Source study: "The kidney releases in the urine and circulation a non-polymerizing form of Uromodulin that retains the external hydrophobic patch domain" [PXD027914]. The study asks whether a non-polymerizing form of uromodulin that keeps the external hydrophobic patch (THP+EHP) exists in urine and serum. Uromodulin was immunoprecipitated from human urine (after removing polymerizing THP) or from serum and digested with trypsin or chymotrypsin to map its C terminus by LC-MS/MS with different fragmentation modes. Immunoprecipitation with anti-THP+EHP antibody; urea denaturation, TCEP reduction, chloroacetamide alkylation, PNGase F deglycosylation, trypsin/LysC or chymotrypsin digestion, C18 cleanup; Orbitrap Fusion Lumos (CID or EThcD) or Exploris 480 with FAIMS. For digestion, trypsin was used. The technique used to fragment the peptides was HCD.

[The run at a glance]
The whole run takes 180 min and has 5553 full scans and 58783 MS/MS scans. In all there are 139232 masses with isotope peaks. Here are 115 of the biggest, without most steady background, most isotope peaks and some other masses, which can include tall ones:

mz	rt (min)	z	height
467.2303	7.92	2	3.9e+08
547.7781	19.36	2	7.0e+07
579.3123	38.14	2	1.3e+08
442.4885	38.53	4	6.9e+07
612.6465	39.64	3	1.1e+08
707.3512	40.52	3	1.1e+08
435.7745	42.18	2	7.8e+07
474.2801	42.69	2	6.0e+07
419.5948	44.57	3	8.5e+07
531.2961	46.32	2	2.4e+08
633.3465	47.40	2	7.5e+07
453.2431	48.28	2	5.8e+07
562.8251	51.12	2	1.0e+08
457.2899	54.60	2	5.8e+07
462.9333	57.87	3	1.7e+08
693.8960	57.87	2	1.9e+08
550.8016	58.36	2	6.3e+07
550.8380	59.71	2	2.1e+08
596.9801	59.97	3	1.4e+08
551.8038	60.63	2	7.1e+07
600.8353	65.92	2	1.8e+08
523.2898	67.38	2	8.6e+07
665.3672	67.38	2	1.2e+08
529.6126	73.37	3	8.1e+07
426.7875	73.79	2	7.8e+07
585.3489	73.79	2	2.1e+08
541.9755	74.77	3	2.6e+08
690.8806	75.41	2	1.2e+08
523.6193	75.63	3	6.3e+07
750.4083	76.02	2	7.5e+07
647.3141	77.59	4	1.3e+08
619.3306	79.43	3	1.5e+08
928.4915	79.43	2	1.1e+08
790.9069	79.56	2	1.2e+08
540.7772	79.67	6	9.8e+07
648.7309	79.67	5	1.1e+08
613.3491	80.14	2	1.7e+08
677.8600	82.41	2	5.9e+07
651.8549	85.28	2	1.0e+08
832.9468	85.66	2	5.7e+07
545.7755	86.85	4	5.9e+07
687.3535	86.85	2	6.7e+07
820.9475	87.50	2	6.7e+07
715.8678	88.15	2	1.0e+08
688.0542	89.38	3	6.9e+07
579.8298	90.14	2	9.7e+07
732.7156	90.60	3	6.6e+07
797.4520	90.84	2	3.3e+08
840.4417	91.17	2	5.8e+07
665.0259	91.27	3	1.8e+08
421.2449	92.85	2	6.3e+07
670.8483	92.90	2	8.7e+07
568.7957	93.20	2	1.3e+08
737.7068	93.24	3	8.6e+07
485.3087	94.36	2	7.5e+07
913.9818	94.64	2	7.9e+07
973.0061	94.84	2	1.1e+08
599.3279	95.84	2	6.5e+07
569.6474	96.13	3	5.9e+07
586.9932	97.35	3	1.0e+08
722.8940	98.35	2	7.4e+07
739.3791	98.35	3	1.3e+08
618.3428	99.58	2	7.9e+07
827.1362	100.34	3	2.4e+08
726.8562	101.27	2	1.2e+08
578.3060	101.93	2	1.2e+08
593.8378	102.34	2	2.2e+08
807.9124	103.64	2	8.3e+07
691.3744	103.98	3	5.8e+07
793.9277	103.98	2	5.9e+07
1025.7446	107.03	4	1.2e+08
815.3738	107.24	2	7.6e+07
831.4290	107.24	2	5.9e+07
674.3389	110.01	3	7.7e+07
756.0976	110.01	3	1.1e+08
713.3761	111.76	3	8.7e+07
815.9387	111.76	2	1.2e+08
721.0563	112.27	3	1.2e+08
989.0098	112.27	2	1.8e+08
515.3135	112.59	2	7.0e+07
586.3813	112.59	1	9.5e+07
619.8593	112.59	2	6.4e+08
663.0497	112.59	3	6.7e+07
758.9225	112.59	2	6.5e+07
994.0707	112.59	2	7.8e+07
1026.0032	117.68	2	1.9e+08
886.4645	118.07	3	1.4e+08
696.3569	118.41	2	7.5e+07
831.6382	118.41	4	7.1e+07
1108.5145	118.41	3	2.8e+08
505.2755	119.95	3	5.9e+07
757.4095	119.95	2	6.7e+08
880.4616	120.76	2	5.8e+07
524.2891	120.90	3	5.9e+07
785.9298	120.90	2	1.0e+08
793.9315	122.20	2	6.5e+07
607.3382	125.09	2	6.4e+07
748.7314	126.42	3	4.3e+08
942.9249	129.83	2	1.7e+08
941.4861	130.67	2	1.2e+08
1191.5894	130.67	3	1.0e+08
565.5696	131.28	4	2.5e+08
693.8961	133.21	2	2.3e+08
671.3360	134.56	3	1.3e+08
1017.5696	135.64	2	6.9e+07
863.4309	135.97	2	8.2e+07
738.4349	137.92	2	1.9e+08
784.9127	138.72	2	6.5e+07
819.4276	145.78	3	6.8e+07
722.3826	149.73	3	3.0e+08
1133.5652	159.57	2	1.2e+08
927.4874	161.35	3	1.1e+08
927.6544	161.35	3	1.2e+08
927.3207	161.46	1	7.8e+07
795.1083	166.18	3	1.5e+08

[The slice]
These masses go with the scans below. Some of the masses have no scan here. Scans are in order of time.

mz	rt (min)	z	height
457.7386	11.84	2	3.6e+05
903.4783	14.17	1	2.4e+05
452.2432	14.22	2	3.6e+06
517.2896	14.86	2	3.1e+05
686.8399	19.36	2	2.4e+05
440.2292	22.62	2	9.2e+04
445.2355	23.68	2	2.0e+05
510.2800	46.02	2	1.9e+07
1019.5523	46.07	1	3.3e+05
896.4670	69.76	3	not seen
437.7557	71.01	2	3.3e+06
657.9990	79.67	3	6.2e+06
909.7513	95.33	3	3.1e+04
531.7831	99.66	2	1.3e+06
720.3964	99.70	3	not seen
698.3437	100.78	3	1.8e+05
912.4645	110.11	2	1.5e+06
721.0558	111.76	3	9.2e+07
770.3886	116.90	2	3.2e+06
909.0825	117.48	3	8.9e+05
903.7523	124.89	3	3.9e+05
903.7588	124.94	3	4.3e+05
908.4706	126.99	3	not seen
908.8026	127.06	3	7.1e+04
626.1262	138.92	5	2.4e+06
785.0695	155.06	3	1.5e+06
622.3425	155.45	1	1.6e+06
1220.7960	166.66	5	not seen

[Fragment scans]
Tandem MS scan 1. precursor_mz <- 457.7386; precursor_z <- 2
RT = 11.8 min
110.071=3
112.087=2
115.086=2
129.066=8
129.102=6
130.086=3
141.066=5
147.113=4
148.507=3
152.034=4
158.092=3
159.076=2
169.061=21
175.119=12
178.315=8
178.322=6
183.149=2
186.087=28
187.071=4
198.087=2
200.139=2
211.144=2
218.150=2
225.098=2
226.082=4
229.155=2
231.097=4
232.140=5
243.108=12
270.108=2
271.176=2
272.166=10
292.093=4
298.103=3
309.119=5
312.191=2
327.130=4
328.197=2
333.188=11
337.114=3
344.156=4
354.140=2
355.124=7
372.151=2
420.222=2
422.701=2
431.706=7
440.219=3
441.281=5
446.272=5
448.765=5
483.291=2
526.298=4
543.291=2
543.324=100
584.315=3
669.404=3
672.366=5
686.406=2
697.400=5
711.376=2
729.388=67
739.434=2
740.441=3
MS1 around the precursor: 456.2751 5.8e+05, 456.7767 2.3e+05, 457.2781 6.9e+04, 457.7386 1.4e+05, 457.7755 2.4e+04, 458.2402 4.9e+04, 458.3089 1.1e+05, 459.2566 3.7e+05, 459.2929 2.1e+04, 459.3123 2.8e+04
Candidates:
1) GQGEPLTGR | secure, 99%
Identified fragments:
  112.09 imm R-NH3
  141.07 int TG-H2O
  158.09 a2
  159.08 int TG
  169.06 b2-NH3
  175.12 y1
  183.15 int PL-CO
  186.09 b2
  187.07 int GE
  211.14 int PL
  225.10 b3-H2O
  226.08 b3-NH3
  232.14 y2
  243.11 b3
  272.17 y5^2
  312.19 int PLT
  333.19 y3
  344.16 a4
  354.14 b4-H2O
  355.12 b4-NH3
  372.15 b4
  420.22 y8-H2O^2
  446.27 y4
  526.30 y5-NH3
  543.32 y5
  672.37 y6
  711.38 y7-H2O
  729.39 y7

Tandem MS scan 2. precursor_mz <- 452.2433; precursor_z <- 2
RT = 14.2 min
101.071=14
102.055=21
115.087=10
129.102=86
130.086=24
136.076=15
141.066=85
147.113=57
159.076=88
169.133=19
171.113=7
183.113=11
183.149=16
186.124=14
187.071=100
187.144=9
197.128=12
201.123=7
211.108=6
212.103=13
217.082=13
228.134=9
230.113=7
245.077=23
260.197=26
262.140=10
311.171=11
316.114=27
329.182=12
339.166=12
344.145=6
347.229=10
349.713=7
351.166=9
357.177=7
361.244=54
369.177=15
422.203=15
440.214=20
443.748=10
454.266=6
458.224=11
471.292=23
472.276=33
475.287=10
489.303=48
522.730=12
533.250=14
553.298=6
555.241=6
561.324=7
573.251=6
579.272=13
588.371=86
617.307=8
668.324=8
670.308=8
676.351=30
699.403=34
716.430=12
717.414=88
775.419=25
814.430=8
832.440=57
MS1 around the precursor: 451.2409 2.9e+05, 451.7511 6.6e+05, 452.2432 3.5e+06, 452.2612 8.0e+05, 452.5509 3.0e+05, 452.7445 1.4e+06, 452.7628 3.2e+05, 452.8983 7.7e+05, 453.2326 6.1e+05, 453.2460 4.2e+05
Candidates:
1) ADEVQTLK | secure, 99%
Identified fragments:
  101.07 imm Q
  102.06 imm E
  129.10 y1-H2O
  130.09 y1-NH3
  147.11 y1
  159.08 a2
  187.07 b2
  212.10 int QT-H2O
  217.08 int DE-CO
  228.13 int VQ
  230.11 int QT
  245.08 int DE
  260.20 y2
  311.17 int VQT-H2O
  316.11 b3
  329.18 int VQT
  339.17 int EVQ-H2O
  344.15 int DEV
  357.18 int EVQ
  361.24 y3
  458.22 int EVQT
  471.29 y4-H2O
  472.28 y4-NH3
  489.30 y4
  588.37 y5
  699.40 y6-H2O
  717.41 y6
  814.43 y7-H2O
  832.44 y7
Looks chimeric with: KVDVDSLK [z=2] - y3 347.23, y5 561.32, y6 676.35, y7 775.42

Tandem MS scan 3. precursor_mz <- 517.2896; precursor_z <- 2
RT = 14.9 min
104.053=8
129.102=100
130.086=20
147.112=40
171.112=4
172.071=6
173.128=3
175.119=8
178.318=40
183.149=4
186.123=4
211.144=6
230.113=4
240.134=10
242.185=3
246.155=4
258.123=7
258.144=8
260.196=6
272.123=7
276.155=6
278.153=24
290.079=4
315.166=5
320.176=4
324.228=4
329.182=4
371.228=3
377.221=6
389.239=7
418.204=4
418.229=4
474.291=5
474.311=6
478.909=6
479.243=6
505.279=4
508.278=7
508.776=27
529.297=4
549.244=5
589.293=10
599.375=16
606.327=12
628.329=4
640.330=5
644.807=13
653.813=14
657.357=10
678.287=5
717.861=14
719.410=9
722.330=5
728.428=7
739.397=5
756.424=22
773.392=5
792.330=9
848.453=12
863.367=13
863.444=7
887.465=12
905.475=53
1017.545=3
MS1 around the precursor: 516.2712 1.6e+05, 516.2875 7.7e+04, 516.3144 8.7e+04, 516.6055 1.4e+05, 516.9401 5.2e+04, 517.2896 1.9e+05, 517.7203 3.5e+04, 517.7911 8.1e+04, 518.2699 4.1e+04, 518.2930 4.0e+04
Candidates:
1) KGELTQVMK | secure, 99%
Identified fragments:
  104.05 imm M
  129.10 y1-H2O
  130.09 y1-NH3
  147.11 y1
  186.12 b2
  230.11 int TQ
  278.15 y2
  315.17 b3
  320.18 b6-H2O^2
  329.18 b6^2
  377.22 y3
  505.28 y4
  508.28 parent-H2O^2
  508.78 parent-NH3^2
  529.30 b5
  606.33 y5
  640.33 b6-NH3
  657.36 b6
  719.41 y6
  728.43 a7
  739.40 b7-NH3
  756.42 b7
  848.45 y7
  887.47 b8
  905.48 y8

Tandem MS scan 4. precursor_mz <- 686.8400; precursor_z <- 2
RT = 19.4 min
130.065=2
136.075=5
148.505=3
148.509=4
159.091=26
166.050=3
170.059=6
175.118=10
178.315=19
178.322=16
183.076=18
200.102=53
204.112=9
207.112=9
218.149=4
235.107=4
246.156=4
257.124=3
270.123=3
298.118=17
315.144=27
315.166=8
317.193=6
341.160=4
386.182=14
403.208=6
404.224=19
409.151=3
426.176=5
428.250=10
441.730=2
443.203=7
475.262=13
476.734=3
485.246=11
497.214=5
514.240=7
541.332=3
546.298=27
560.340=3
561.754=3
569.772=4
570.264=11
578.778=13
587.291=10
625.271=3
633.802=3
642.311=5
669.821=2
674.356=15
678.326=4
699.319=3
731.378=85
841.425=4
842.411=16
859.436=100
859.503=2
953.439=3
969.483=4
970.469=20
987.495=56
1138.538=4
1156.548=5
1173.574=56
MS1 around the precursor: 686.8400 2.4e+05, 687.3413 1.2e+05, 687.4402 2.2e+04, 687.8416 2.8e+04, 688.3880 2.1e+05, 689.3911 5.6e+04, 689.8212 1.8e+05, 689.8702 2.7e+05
Candidates:
1) AQWQQGQAASAAR | secure, 99%
Identified fragments:
  159.09 imm W
  175.12 y1
  183.08 b2-NH3
  200.10 b2
  246.16 y2
  257.12 int QQ
  315.14 int QW
  317.19 y3
  386.18 b3
  404.22 y4
  443.20 int QWQ
  475.26 y5
  485.25 y10-H2O^2
  497.21 b4-NH3
  514.24 b4
  546.30 y6
  578.78 y11-NH3^2
  587.29 y11^2
  625.27 b5-NH3
  674.36 y7
  678.33 parent-NH3^2
  699.32 b6
  731.38 y8
  841.43 y9-H2O
  842.41 y9-NH3
  859.44 y9
  969.48 y10-H2O
  970.47 y10-NH3
  987.50 y10
  1156.55 y11-NH3
  1173.57 y11

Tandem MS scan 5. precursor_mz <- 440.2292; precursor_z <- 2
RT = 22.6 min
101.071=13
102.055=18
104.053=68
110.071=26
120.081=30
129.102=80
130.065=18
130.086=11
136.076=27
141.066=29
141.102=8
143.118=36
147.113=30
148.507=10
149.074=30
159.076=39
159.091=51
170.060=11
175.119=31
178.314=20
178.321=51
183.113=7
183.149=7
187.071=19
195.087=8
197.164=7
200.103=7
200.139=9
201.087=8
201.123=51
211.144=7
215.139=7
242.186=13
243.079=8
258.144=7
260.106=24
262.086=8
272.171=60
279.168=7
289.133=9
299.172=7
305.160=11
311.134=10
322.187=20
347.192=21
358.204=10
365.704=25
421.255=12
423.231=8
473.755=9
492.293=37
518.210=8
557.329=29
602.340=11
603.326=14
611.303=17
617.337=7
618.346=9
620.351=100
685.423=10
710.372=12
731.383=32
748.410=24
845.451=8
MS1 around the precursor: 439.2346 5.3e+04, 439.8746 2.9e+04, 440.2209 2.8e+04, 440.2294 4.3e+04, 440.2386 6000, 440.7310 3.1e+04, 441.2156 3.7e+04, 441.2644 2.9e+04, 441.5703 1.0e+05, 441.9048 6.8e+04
Candidates:
1) MQQAVFR | secure, 99%
Identified fragments:
  101.07 imm Q
  104.05 imm M
  120.08 imm F
  175.12 y1
  243.08 b2-NH3
  260.11 b2
  299.17 int QAV
  305.16 y2-NH3
  322.19 y2
  421.26 y3
  492.29 y4
  603.33 y5-NH3
  620.35 y5
  731.38 y6-NH3
  748.41 y6

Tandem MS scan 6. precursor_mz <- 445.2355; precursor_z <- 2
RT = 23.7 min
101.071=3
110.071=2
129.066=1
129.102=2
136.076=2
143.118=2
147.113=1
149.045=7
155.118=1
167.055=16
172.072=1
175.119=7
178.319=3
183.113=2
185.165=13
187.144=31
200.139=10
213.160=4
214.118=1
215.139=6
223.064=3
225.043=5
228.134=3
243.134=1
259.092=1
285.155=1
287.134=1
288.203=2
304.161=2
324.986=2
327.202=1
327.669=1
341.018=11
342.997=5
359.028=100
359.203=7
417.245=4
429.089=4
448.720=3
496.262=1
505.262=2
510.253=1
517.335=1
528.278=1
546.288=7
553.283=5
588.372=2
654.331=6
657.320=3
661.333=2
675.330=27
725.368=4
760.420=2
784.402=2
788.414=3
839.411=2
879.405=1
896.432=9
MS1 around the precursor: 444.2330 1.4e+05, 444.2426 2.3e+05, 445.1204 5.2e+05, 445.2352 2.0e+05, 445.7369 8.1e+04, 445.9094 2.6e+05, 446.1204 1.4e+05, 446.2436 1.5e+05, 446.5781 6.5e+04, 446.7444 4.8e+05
Candidates:
1) TLEEIER | probable, 95%
Identified fragments:
  175.12 y1
  187.14 a2
  215.14 b2
  287.13 y2-NH3
  304.16 y2
  417.25 y3
  528.28 y4-H2O
  546.29 y4
  657.32 y5-H2O
  675.33 y5
  788.41 y6

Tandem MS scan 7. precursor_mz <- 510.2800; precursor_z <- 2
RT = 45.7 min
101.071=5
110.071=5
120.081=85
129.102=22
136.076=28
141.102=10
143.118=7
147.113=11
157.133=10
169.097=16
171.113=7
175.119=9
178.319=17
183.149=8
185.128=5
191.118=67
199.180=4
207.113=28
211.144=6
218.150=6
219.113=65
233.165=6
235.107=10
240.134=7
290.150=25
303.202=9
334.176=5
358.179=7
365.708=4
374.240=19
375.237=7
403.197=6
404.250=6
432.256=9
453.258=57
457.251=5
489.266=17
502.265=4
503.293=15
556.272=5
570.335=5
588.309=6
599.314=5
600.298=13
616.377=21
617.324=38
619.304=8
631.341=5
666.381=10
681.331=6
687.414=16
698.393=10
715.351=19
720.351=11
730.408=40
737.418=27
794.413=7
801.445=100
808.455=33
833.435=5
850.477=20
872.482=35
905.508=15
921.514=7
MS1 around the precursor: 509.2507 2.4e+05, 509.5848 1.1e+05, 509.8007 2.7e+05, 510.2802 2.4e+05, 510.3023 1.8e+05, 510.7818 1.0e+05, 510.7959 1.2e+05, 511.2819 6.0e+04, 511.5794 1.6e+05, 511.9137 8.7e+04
Candidates:
1) FAALQDAGVK | secure, 99%
Identified fragments:
  101.07 imm Q
  120.08 imm F
  129.10 y1-H2O
  147.11 y1
  157.13 int AL-CO
  185.13 int AL
  191.12 a2
  219.11 b2
  290.15 b3
  303.20 y3
  365.71 y7^2
  374.24 y4
  489.27 y5
  599.31 y6-H2O
  600.30 y6-NH3
  617.32 y6
  730.41 y7
  801.45 y8
  872.48 y9
Looks chimeric with: IPAAYVSVAK [z=2] - b2 211.14, y2 218.15, y4 404.25, y6 666.38, y7 737.42, y8 808.46, y9 905.51

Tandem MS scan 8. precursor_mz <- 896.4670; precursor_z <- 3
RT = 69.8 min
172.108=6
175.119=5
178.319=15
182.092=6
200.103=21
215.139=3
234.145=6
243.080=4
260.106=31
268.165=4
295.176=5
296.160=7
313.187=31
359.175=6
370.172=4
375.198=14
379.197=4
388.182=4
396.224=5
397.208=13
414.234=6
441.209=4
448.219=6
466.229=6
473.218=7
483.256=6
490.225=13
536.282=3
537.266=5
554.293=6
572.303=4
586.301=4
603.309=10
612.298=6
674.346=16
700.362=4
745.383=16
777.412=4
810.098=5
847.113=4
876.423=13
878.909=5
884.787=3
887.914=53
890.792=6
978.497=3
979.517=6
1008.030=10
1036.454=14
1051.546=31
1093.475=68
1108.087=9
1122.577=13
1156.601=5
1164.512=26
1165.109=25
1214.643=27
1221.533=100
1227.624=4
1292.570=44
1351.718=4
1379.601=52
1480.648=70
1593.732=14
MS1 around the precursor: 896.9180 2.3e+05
Candidates:
1) MQVNISGHQLEVTKPLREYTESK | probable, 90%
Identified fragments:
  234.15 y2
  243.08 b2-NH3
  260.11 b2
  359.18 b3
  473.22 b4
  586.30 b5
  810.10 y21^3
  890.79 parent-NH3^3
  979.52 y16^2
  1008.03 y17^2
  1051.55 y18^2
  1108.09 y19^2
  1122.58 y9
  1156.60 y20-NH3^2
  1165.11 y20^2
  1214.64 y21^2
  1227.62 b21^2
  1351.72 y11
Looks chimeric with: QAITSAGAGC(cam)MAALDAER [z=2] - y1 175.12, b2 200.10, b3 313.19, y3 375.20, b4 414.23, y4 490.23, b6 572.30, y5 603.31, y6 674.35, b8 700.36, y7 745.38, y8 876.42, y9 1036.45, y10 1093.48, y11 1164.51, y12 1221.53, y13 1292.57, y14 1379.60, y15 1480.65, y16 1593.73

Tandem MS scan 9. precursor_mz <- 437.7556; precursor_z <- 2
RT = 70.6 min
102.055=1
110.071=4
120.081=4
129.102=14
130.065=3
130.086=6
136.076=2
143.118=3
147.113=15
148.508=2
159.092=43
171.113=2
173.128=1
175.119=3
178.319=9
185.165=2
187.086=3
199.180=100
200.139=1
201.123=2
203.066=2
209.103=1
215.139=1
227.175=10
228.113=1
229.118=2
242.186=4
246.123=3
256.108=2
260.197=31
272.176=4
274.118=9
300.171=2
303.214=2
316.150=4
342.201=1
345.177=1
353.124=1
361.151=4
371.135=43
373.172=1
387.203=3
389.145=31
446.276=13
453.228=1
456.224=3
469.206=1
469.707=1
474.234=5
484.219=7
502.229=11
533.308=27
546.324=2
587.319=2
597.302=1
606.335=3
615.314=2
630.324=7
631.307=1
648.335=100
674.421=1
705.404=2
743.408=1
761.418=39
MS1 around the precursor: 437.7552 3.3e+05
Candidates:
1) LIDSWLK | secure, 99%
Identified fragments:
  129.10 y1-H2O
  130.09 y1-NH3
  147.11 y1
  159.09 imm W
  199.18 a2
  201.12 int ID-CO
  203.07 int DS
  227.18 b2
  229.12 int ID
  242.19 y2-H2O
  246.12 int SW-CO
  256.11 int SW-H2O
  260.20 y2
  272.18 int WL-CO
  274.12 int SW
  300.17 int WL
  316.15 int IDS
  342.20 b3
  371.14 int DSW-H2O
  387.20 int SWL
  389.15 int DSW
  446.28 y3
  502.23 int IDSW
  533.31 y4
  587.32 a5
  597.30 b5-H2O
  615.31 b5
  630.32 y5-H2O
  631.31 y5-NH3
  648.34 y5
  743.41 y6-H2O
  761.42 y6

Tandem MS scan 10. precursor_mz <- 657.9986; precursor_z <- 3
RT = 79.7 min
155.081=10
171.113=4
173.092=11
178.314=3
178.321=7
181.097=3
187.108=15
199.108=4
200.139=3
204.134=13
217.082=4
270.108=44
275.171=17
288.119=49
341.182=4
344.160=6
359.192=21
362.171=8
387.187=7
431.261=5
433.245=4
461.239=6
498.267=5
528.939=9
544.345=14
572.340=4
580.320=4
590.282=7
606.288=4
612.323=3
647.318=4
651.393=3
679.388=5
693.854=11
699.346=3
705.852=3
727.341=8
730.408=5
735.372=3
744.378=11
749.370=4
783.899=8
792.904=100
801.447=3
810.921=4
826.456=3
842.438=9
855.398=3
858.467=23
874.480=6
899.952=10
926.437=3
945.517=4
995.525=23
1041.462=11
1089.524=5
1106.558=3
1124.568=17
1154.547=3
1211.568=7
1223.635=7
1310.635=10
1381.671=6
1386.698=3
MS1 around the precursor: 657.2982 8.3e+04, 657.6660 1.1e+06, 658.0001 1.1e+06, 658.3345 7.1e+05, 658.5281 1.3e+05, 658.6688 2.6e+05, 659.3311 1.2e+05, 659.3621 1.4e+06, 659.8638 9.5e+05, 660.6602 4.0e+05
Candidates: unknown
Seems to contain ions of: ATDVPTYVEHGAADLGVAGK [z=3] - b2 173.09, y2 204.13, y3 275.17, b3 288.12, b4 387.19, y5 431.26, y6 544.35, y8 730.41, y9 801.45, y10 858.47, y11 995.53, y12 1124.57, y13 1223.64, y14 1386.70

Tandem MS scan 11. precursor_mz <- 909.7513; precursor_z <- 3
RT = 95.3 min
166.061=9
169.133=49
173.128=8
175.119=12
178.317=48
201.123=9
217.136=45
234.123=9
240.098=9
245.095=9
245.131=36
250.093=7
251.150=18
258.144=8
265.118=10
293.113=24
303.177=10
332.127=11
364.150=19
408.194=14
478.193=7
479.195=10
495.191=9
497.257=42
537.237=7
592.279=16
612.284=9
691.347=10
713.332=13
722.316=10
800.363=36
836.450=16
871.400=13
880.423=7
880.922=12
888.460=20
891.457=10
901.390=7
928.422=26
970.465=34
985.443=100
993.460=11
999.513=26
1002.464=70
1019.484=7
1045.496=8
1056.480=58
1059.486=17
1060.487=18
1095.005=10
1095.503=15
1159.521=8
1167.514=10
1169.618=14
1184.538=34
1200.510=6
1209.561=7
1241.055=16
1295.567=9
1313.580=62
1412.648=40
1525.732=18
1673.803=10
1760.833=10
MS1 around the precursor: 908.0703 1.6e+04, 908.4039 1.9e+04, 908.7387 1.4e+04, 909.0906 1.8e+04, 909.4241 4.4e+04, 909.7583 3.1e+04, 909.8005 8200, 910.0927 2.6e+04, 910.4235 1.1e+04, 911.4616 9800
Candidates:
1) LMYEANPM(ox)SFLVEQAGGASTDGHQR via the M+2 peak | secure, 98%
Identified fragments:
  175.12 y1
  217.14 a2
  245.10 int PM(ox)
  245.13 b2
  265.12 int YE-CO
  293.11 int YE
  303.18 y2
  332.13 int PM(ox)S
  364.15 int YEA
  408.19 b3
  478.19 int YEAN
  479.20 int PM(ox)SF
  495.19 int MYEA
  497.26 y4
  537.24 b4
  592.28 int PM(ox)SFL
  612.28 y5
  691.35 int PM(ox)SFLV
  713.33 y6
  722.32 b6
  800.36 y7
  871.40 y8
  880.42 y17^2
  880.92 y17^2 isotope
  928.42 y9
  970.47 y19-CH4SO^2
  985.44 y10
  993.46 y19-H2O^2
  1002.46 y19^2
  1056.48 y11
  1059.49 y20^2
  1095.01 y21^2
  1095.50 y21^2 isotope
  1159.52 y22^2
  1167.51 y12-NH3
  1184.54 y12
  1200.51 b10
  1241.06 y23^2
  1295.57 b11-H2O
  1313.58 b11
  1412.65 b12
  1525.73 y15

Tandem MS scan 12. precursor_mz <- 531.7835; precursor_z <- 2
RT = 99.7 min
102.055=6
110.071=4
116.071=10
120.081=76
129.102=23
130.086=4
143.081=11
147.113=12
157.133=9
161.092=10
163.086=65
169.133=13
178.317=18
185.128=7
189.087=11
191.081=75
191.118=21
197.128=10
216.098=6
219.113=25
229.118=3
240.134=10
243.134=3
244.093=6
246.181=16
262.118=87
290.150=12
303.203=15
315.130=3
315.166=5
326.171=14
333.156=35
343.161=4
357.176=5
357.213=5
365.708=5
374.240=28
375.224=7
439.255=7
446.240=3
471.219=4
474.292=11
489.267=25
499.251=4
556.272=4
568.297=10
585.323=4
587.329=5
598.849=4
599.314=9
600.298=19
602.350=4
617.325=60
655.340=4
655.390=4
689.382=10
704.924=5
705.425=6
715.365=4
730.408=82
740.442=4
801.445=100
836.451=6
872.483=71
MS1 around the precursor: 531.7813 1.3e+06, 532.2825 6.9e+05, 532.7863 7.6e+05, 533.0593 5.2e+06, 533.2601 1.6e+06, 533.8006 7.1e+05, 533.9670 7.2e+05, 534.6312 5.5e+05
Compared with scan 7, the neutral mass is about 43.01 Da heavier. The peaks in common include that scan's y3, y4, y5, y6, y7, y7^2, y8 and y9. Shifted by that mass: scan 7's b2 to 262.12, b3 to 333.16.
Candidates:
1) (carb)-FAALQDAGVK | probable, 90%
Identified fragments:
  120.08 imm F
  129.10 y1-H2O
  130.09 y1-NH3
  143.08 int AA
  147.11 y1
  157.13 int AL-CO
  163.09 a1
  185.13 int AL
  191.08 b1
  216.10 int QD-CO
  244.09 int QD
  246.18 y2
  262.12 b2
  303.20 y3
  315.13 int QDA
  333.16 b3
  343.16 int DAGV
  357.18 int LQD
  357.21 y4-NH3
  365.71 y7^2
  374.24 y4
  446.24 b4
  489.27 y5
  599.31 y6-H2O
  600.30 y6-NH3
  617.33 y6
  730.41 y7
  801.45 y8
  872.48 y9

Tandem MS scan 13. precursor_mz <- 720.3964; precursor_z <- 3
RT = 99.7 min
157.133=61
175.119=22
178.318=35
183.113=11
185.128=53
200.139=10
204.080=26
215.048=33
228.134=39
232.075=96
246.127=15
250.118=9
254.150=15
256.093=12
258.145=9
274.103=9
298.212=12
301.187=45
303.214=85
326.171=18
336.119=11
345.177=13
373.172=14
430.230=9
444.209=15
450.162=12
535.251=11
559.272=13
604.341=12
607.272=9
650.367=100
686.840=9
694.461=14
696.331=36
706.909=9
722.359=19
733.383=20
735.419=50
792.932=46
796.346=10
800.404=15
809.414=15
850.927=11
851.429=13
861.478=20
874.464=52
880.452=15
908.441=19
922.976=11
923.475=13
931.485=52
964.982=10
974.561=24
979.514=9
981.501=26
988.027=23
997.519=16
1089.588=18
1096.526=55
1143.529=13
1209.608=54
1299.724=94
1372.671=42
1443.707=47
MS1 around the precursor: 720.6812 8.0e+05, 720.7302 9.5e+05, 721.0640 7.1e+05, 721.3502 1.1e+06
Candidates:
1) ALLNYDGLPLDIKESVDKR | secure, 99%
Identified fragments:
  157.13 a2
  175.12 y1
  185.13 b2
  200.14 int LN-CO
  228.13 int LN
  258.15 int KE
  298.21 b3
  303.21 y2
  326.17 int PLD
  336.12 int YDG
  345.18 int KES
  450.16 int NYDG
  604.34 y5
  650.37 y11^2
  706.91 y12^2
  733.38 y6
  735.42 y13^2
  792.93 y14^2
  861.48 y7
  874.46 y15^2
  922.98 y16-NH3^2
  923.48 y16-NH3^2 isotope
  931.49 y16^2
  974.56 y8
  979.51 y17-NH3^2
  988.03 y17^2
  1089.59 y9
  1299.72 y11
Looks chimeric with: AC(cam)IDTGVAYLDTAIHEEPGK [z=3] - b2 232.08, y3 301.19, y4 430.23, y5 559.27, y6 696.33, y7 809.41, y8 880.45, y9 981.50, y10 1096.53, y11 1209.61, y12 1372.67, y13 1443.71

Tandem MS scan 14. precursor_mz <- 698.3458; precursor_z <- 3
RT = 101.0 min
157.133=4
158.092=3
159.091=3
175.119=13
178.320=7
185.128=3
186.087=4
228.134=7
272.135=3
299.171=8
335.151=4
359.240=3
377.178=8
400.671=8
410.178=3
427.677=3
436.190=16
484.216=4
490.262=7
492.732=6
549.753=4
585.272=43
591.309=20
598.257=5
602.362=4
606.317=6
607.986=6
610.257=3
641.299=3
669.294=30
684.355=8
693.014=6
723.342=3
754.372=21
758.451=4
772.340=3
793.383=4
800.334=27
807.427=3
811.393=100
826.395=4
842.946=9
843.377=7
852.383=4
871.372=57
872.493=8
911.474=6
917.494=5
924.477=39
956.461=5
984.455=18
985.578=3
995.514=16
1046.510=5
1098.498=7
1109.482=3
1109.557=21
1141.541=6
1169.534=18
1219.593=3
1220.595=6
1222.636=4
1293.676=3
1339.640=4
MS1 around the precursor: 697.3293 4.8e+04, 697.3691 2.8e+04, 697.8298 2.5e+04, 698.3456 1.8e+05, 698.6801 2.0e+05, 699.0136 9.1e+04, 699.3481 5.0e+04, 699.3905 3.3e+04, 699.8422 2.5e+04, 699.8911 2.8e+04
Candidates:
1) RDPDNAMALNALGYTLSDR | probable, 90%
Identified fragments:
  157.13 int AL-CO
  158.09 y1-NH3
  175.12 y1
  185.13 int AL
  186.09 int NA
  228.13 int LN
  272.14 b2
  299.17 int ALN
  335.15 b6^2
  377.18 y3
  400.67 b7^2
  427.68 b8-NH3^2
  436.19 b8^2
  484.22 b4
  490.26 y4
  492.73 b9^2
  549.75 b10^2
  585.27 b11^2
  591.31 y5
  598.26 b5
  641.30 a6
  669.29 b6
  754.37 y6
  772.34 a7
  793.38 y7-H2O
  800.33 b7
  811.39 y7
  843.38 a8
  871.37 b8
  924.48 y8
  956.46 a9
  984.46 b9
  995.51 y9
  1098.50 b10
  1109.56 y10
  1141.54 a11
  1169.53 b11
  1222.64 y11
  1293.68 y12
  1339.64 b13

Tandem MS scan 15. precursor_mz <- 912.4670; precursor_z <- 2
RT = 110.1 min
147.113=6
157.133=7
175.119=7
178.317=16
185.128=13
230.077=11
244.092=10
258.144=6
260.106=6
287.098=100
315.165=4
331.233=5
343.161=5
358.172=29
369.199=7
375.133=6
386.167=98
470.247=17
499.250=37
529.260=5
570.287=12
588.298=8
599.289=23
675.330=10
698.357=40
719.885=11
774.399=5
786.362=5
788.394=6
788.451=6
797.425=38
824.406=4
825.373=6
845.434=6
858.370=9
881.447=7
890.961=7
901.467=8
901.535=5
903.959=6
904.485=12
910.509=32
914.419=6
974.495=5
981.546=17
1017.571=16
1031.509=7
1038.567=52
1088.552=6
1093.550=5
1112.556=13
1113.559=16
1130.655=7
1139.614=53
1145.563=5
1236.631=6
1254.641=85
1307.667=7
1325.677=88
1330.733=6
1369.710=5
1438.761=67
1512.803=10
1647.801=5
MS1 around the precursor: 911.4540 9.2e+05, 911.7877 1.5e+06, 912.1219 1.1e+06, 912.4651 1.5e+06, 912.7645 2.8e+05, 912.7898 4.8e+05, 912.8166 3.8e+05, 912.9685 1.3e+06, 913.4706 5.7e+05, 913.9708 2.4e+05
Candidates:
1) (carb)-GEGVLADTGALVVETGHR | probable, 90%
Identified fragments:
  157.13 int LA-CO
  175.12 y1
  185.13 int LA
  230.08 b2
  287.10 b3
  358.17 a4
  369.20 y3
  386.17 b4
  470.25 y4
  499.25 b5
  570.29 b6
  599.29 y5
  698.36 y6
  719.89 y14^2
  786.36 b8
  797.43 y7
  825.37 b9-H2O
  903.96 parent-NH3^2
  910.51 y8
  914.42 b10
  981.55 y9
  1038.57 y10
  1139.61 y11
  1236.63 y12-H2O
  1254.64 y12
  1307.67 y13-H2O
  1325.68 y13
  1438.76 y14

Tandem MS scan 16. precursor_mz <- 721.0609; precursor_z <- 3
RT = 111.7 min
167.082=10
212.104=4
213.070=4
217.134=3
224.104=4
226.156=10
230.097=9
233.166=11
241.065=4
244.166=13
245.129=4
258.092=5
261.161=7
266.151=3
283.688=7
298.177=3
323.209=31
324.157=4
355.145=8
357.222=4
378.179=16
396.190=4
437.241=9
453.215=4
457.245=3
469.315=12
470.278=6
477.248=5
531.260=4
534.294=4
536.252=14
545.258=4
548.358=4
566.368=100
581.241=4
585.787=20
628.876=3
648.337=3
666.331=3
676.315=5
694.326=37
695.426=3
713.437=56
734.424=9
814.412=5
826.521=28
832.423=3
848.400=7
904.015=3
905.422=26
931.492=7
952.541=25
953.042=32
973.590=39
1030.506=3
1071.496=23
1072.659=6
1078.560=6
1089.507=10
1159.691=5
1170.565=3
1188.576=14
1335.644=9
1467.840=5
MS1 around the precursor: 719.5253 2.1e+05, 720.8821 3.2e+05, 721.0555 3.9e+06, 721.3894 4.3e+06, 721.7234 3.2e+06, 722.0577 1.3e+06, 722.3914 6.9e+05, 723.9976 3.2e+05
Candidates: no peptide assigned

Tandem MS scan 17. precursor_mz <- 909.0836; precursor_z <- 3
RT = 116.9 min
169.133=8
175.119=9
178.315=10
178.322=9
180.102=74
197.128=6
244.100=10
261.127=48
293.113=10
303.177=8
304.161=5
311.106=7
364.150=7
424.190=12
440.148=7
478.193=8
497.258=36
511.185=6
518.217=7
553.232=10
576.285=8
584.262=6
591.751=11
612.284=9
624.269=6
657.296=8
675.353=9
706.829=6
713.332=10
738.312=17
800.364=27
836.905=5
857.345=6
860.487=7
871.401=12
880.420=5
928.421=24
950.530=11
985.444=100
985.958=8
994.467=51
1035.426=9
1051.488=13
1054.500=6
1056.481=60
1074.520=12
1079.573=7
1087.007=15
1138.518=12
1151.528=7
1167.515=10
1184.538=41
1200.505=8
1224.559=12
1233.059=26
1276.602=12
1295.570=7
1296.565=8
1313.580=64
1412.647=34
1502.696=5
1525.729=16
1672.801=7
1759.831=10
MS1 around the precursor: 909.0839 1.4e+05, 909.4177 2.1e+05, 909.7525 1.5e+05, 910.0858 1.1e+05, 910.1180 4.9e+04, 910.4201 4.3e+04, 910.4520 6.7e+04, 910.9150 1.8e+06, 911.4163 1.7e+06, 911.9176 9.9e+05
Candidates:
1) LM(ox)YEANPMSFLVEQAGGASTDGHQR | secure, 99%
Identified fragments:
  175.12 y1
  197.13 b2-CH4SO
  261.13 b2
  293.11 int YE
  303.18 y2
  311.11 int M(ox)Y
  364.15 int YEA
  424.19 b3
  440.15 int M(ox)YE
  478.19 int YEAN
  497.26 y4
  511.19 int M(ox)YEA
  553.23 b4
  576.29 int PMSFL
  584.26 y12-NH3^2
  612.28 y5
  624.27 b5
  657.30 y13^2
  675.35 int PMSFLV
  706.83 y14^2
  713.33 y6
  738.31 b6
  800.36 y7
  836.91 y16^2
  871.40 y8
  880.42 y17^2
  928.42 y9
  985.44 y10
  985.96 y19-NH3^2
  994.47 y19^2
  1035.43 b9-H2O
  1051.49 y20^2
  1056.48 y11
  1087.01 y21^2
  1151.53 y22^2
  1167.52 y12-NH3
  1184.54 y12
  1200.51 b10
  1233.06 y23^2
  1295.57 b11-H2O
  1296.57 b11-NH3
  1313.58 b11
  1412.65 b12
  1525.73 y15
  1672.80 y16
  1759.83 y17

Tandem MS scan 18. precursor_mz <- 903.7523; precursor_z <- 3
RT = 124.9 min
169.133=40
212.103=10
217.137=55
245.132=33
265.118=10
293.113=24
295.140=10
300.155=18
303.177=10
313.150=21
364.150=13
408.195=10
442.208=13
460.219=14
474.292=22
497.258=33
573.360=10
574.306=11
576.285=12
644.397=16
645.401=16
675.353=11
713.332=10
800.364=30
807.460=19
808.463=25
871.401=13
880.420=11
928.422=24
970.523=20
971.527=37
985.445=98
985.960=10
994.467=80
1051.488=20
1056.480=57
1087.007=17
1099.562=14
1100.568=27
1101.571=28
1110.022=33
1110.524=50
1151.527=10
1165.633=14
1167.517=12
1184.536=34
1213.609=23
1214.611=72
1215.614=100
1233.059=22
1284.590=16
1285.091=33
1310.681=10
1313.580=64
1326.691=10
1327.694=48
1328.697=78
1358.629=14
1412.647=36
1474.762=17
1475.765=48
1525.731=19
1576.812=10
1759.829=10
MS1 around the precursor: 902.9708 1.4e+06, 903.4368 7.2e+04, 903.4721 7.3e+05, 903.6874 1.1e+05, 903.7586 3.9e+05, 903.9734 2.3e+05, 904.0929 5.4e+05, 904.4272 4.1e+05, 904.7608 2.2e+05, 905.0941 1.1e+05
Relative to scan 17, this peptide measures about 15.99 Da lighter. The peaks in common include that scan's y12, y17, y17^2, y19^2, y20^2, y21^2, y22^2 and y23^2. Shifted by that mass: scan 17's b2 to 245.13, b3 to 408.20.
Candidates:
1) LMYEANPMSFLVEQAGGASTDGHQR | secure, 99%
Identified fragments:
  212.10 int NP
  217.14 a2
  245.13 b2
  265.12 int YE-CO
  293.11 int YE
  303.18 y2
  364.15 int YEA
  408.20 b3
  497.26 y4
  576.29 int PMSFL
  675.35 int PMSFLV
  713.33 y6
  800.36 y7
  871.40 y8
  880.42 y17^2
  928.42 y9
  985.45 y10
  985.96 y19-NH3^2
  994.47 y19^2
  1051.49 y20^2
  1056.48 y11
  1087.01 y21^2
  1151.53 y22^2
  1167.52 y12-NH3
  1184.54 y12
  1233.06 y23^2
  1313.58 y13
  1412.65 y14
  1759.83 y17
Looks chimeric with: AGTTFLNEYYAVDLVK [z=2] - y4 474.29, y5 573.36, y6 644.40, y7 807.46, y8 970.52, y9 1099.56, y10 1213.61, y11 1326.69

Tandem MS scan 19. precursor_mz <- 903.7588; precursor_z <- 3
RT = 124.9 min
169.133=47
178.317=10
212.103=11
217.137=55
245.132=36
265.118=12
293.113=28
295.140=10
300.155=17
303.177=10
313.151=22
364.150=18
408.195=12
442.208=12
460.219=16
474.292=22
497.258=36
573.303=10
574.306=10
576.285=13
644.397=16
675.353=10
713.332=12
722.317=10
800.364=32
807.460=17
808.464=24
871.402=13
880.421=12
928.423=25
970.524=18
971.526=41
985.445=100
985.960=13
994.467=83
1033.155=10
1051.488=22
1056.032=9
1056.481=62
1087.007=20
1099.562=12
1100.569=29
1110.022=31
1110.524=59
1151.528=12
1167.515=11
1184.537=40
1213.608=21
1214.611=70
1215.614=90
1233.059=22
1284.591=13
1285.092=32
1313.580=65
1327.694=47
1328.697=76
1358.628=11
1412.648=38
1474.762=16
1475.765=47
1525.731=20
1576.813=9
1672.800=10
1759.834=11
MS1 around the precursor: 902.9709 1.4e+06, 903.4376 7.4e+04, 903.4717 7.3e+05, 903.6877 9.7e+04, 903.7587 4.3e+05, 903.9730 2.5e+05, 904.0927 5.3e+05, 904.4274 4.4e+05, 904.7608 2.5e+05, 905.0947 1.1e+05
Same precursor as scan 18 and at about the same time. The peaks in common include that scan's y14, y17, y17^2, y19^2, y20^2, y21^2, y22^2 and y23^2.
Candidates:
1) LMYEANPMSFLVEQAGGASTDGHQR | probable, 90%
Identified fragments:
  212.10 int NP
  217.14 a2
  245.13 b2
  265.12 int YE-CO
  293.11 int YE
  303.18 y2
  364.15 int YEA
  408.20 b3
  497.26 y4
  576.29 int PMSFL
  675.35 int PMSFLV
  713.33 y6
  722.32 b6
  800.36 y7
  871.40 y8
  880.42 y17^2
  928.42 y9
  985.45 y10
  985.96 y19-NH3^2
  994.47 y19^2
  1051.49 y20^2
  1056.48 y11
  1087.01 y21^2
  1151.53 y22^2
  1167.52 y12-NH3
  1184.54 y12
  1233.06 y23^2
  1313.58 y13
  1412.65 y14
  1672.80 y16
  1759.83 y17

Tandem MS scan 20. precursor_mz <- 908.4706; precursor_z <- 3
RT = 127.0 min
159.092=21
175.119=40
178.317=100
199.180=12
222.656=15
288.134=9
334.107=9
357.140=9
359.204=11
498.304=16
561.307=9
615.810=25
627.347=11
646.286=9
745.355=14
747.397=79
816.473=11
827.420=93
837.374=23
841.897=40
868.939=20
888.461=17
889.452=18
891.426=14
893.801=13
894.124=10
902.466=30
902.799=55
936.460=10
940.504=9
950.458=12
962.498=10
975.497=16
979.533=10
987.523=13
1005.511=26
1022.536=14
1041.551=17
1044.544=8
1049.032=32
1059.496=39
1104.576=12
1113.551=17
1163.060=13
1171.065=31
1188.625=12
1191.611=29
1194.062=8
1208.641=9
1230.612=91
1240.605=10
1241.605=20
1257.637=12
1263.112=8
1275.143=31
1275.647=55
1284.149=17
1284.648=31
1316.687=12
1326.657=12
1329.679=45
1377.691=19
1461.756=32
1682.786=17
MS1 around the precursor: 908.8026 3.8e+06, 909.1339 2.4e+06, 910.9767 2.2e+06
Candidates:
1) ILRDEFNVGADVWSVTSFNELRR | secure, 99%
Identified fragments:
  159.09 imm W
  175.12 y1
  199.18 a2
  222.66 y3^2
  498.30 b4
  561.31 y9^2
  615.81 b11^2
  627.35 b5
  747.40 y12^2
  868.94 y15^2
  888.46 b7
  902.47 parent-H2O^3
  902.80 parent-NH3^3
  936.46 b17-H2O^2
  975.50 y17^2
  987.52 b8
  1005.51 y8-NH3
  1022.54 y8
  1044.54 b9
  1049.03 y18^2
  1104.58 y9-NH3
  1113.55 y19^2
  1171.07 y20^2
  1191.61 y10-NH3
  1208.64 y10
  1230.61 b11
  1240.61 y21-NH3^2
  1275.14 b22^2
  1275.65 b22^2 isotope
  1329.68 b12
  1377.69 y11-NH3

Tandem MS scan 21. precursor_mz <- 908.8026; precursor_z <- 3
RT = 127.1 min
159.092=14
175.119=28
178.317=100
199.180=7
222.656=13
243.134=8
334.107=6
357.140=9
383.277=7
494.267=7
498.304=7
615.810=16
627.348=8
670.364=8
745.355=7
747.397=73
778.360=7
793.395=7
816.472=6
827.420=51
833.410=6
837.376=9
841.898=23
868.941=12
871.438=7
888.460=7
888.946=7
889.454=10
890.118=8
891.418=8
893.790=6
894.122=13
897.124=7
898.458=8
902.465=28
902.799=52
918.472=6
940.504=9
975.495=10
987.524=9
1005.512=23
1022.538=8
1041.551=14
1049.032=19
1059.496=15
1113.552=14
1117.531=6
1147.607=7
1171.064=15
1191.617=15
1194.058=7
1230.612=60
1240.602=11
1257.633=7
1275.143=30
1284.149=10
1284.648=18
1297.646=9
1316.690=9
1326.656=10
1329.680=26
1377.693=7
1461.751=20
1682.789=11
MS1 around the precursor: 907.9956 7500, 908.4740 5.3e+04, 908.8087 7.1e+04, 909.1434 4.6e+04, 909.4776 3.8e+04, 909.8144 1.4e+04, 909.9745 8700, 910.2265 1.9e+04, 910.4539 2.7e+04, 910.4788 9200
Candidates:
1) ILRDEFNVGADVWSVTSFNELRR via the M+1 peak | secure, 99%
Identified fragments:
  159.09 imm W
  175.12 y1
  199.18 a2
  222.66 y3^2
  243.13 int EL
  383.28 b3
  494.27 b8^2
  498.30 b4
  615.81 b11^2
  627.35 b5
  670.36 y5-NH3
  747.40 y12^2
  868.94 y15^2
  871.44 b7-NH3
  888.46 b7
  902.47 parent-H2O^3
  902.80 parent-NH3^3
  918.47 y16^2
  975.50 y17^2
  987.52 b8
  1005.51 y8-NH3
  1022.54 y8
  1049.03 y18^2
  1113.55 y19^2
  1171.06 y20^2
  1191.62 y10-NH3
  1230.61 b11
  1240.60 y21-NH3^2
  1275.14 b22^2
  1329.68 b12
  1377.69 y11-NH3

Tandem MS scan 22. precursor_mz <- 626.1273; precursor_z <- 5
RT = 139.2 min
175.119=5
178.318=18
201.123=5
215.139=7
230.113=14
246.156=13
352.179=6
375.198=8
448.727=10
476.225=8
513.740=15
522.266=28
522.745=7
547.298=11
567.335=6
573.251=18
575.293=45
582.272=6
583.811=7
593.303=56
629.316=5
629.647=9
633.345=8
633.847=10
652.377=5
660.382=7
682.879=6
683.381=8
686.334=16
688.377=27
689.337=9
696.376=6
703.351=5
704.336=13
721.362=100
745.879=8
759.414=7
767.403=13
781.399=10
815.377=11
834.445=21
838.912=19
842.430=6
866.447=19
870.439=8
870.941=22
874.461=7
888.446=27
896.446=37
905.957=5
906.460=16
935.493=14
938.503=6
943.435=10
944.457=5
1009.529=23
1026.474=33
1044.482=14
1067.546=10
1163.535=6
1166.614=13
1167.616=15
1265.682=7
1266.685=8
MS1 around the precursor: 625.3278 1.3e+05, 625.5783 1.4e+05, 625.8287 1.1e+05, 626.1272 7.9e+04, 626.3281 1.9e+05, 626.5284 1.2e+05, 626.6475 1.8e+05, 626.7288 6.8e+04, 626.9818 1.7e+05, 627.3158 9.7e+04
Candidates:
1) ADRVPLDELLTQVDALTLHC(cam)PLNEHTR | secure, 99%
Identified fragments:
  175.12 y1
  375.20 b7-H2O^2
  448.73 b8^2
  513.74 y8^2
  522.27 b5-NH3
  582.27 y9^2
  652.38 b6
  689.34 y11^2
  745.88 y12^2
  767.40 b7
  781.40 y13^2
  838.91 y14^2
  866.45 y7
  888.45 y15^2
  896.45 b8
  1009.53 b9
  1026.47 y8
  1163.54 y9
Looks chimeric with: RDGFVIAGGGGM(ox)VVVEELEHALAR [z=4] - y2 246.16, b4 476.23, y5 567.34, b5 575.29, b6 688.38, y6 696.38, b7 759.41, y8 938.50, y9 1067.55, y10 1166.61, y11 1265.68

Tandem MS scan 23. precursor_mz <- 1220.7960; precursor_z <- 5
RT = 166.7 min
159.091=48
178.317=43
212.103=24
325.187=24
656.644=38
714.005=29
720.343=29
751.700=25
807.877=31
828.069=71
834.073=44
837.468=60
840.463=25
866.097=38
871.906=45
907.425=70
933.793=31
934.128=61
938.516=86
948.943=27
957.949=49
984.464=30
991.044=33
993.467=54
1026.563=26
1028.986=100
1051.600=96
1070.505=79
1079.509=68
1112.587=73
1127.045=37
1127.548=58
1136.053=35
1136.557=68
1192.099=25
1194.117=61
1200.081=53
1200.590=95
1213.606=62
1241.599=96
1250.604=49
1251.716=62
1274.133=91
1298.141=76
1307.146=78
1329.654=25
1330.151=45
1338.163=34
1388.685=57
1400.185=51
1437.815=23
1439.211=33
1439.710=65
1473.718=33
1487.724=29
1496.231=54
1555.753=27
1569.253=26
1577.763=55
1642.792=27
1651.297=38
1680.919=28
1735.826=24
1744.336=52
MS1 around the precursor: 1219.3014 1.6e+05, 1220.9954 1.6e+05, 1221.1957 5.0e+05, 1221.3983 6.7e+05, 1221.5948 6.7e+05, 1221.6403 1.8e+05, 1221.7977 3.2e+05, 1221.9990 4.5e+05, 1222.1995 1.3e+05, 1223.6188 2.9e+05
Candidates: none found

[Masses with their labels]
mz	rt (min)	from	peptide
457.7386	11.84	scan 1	GQGEPLTGR
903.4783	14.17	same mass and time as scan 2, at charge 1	ADEVQTLK
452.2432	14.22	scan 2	ADEVQTLK
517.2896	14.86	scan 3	KGELTQVMK
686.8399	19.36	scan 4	AQWQQGQAASAAR
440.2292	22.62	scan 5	MQQAVFR
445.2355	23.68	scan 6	TLEEIER
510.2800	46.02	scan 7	FAALQDAGVK
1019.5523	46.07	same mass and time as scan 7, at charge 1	FAALQDAGVK
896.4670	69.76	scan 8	MQVNISGHQLEVTKPLREYTESK
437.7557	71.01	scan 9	LIDSWLK
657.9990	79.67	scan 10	unknown
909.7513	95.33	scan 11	LMYEANPM(ox)SFLVEQAGGASTDGHQR via the M+2 peak
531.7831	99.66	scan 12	(carb)-FAALQDAGVK
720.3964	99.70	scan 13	ALLNYDGLPLDIKESVDKR
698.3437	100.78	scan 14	RDPDNAMALNALGYTLSDR
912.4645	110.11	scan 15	(carb)-GEGVLADTGALVVETGHR
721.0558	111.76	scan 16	unknown
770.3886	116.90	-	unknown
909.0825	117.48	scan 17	LM(ox)YEANPMSFLVEQAGGASTDGHQR
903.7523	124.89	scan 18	LMYEANPMSFLVEQAGGASTDGHQR
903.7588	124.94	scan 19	LMYEANPMSFLVEQAGGASTDGHQR
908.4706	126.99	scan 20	ILRDEFNVGADVWSVTSFNELRR
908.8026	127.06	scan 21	ILRDEFNVGADVWSVTSFNELRR via the M+1 peak
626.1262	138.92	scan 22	ADRVPLDELLTQVDALTLHC(cam)PLNEHTR
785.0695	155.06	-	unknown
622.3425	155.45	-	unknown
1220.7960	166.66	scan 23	unknown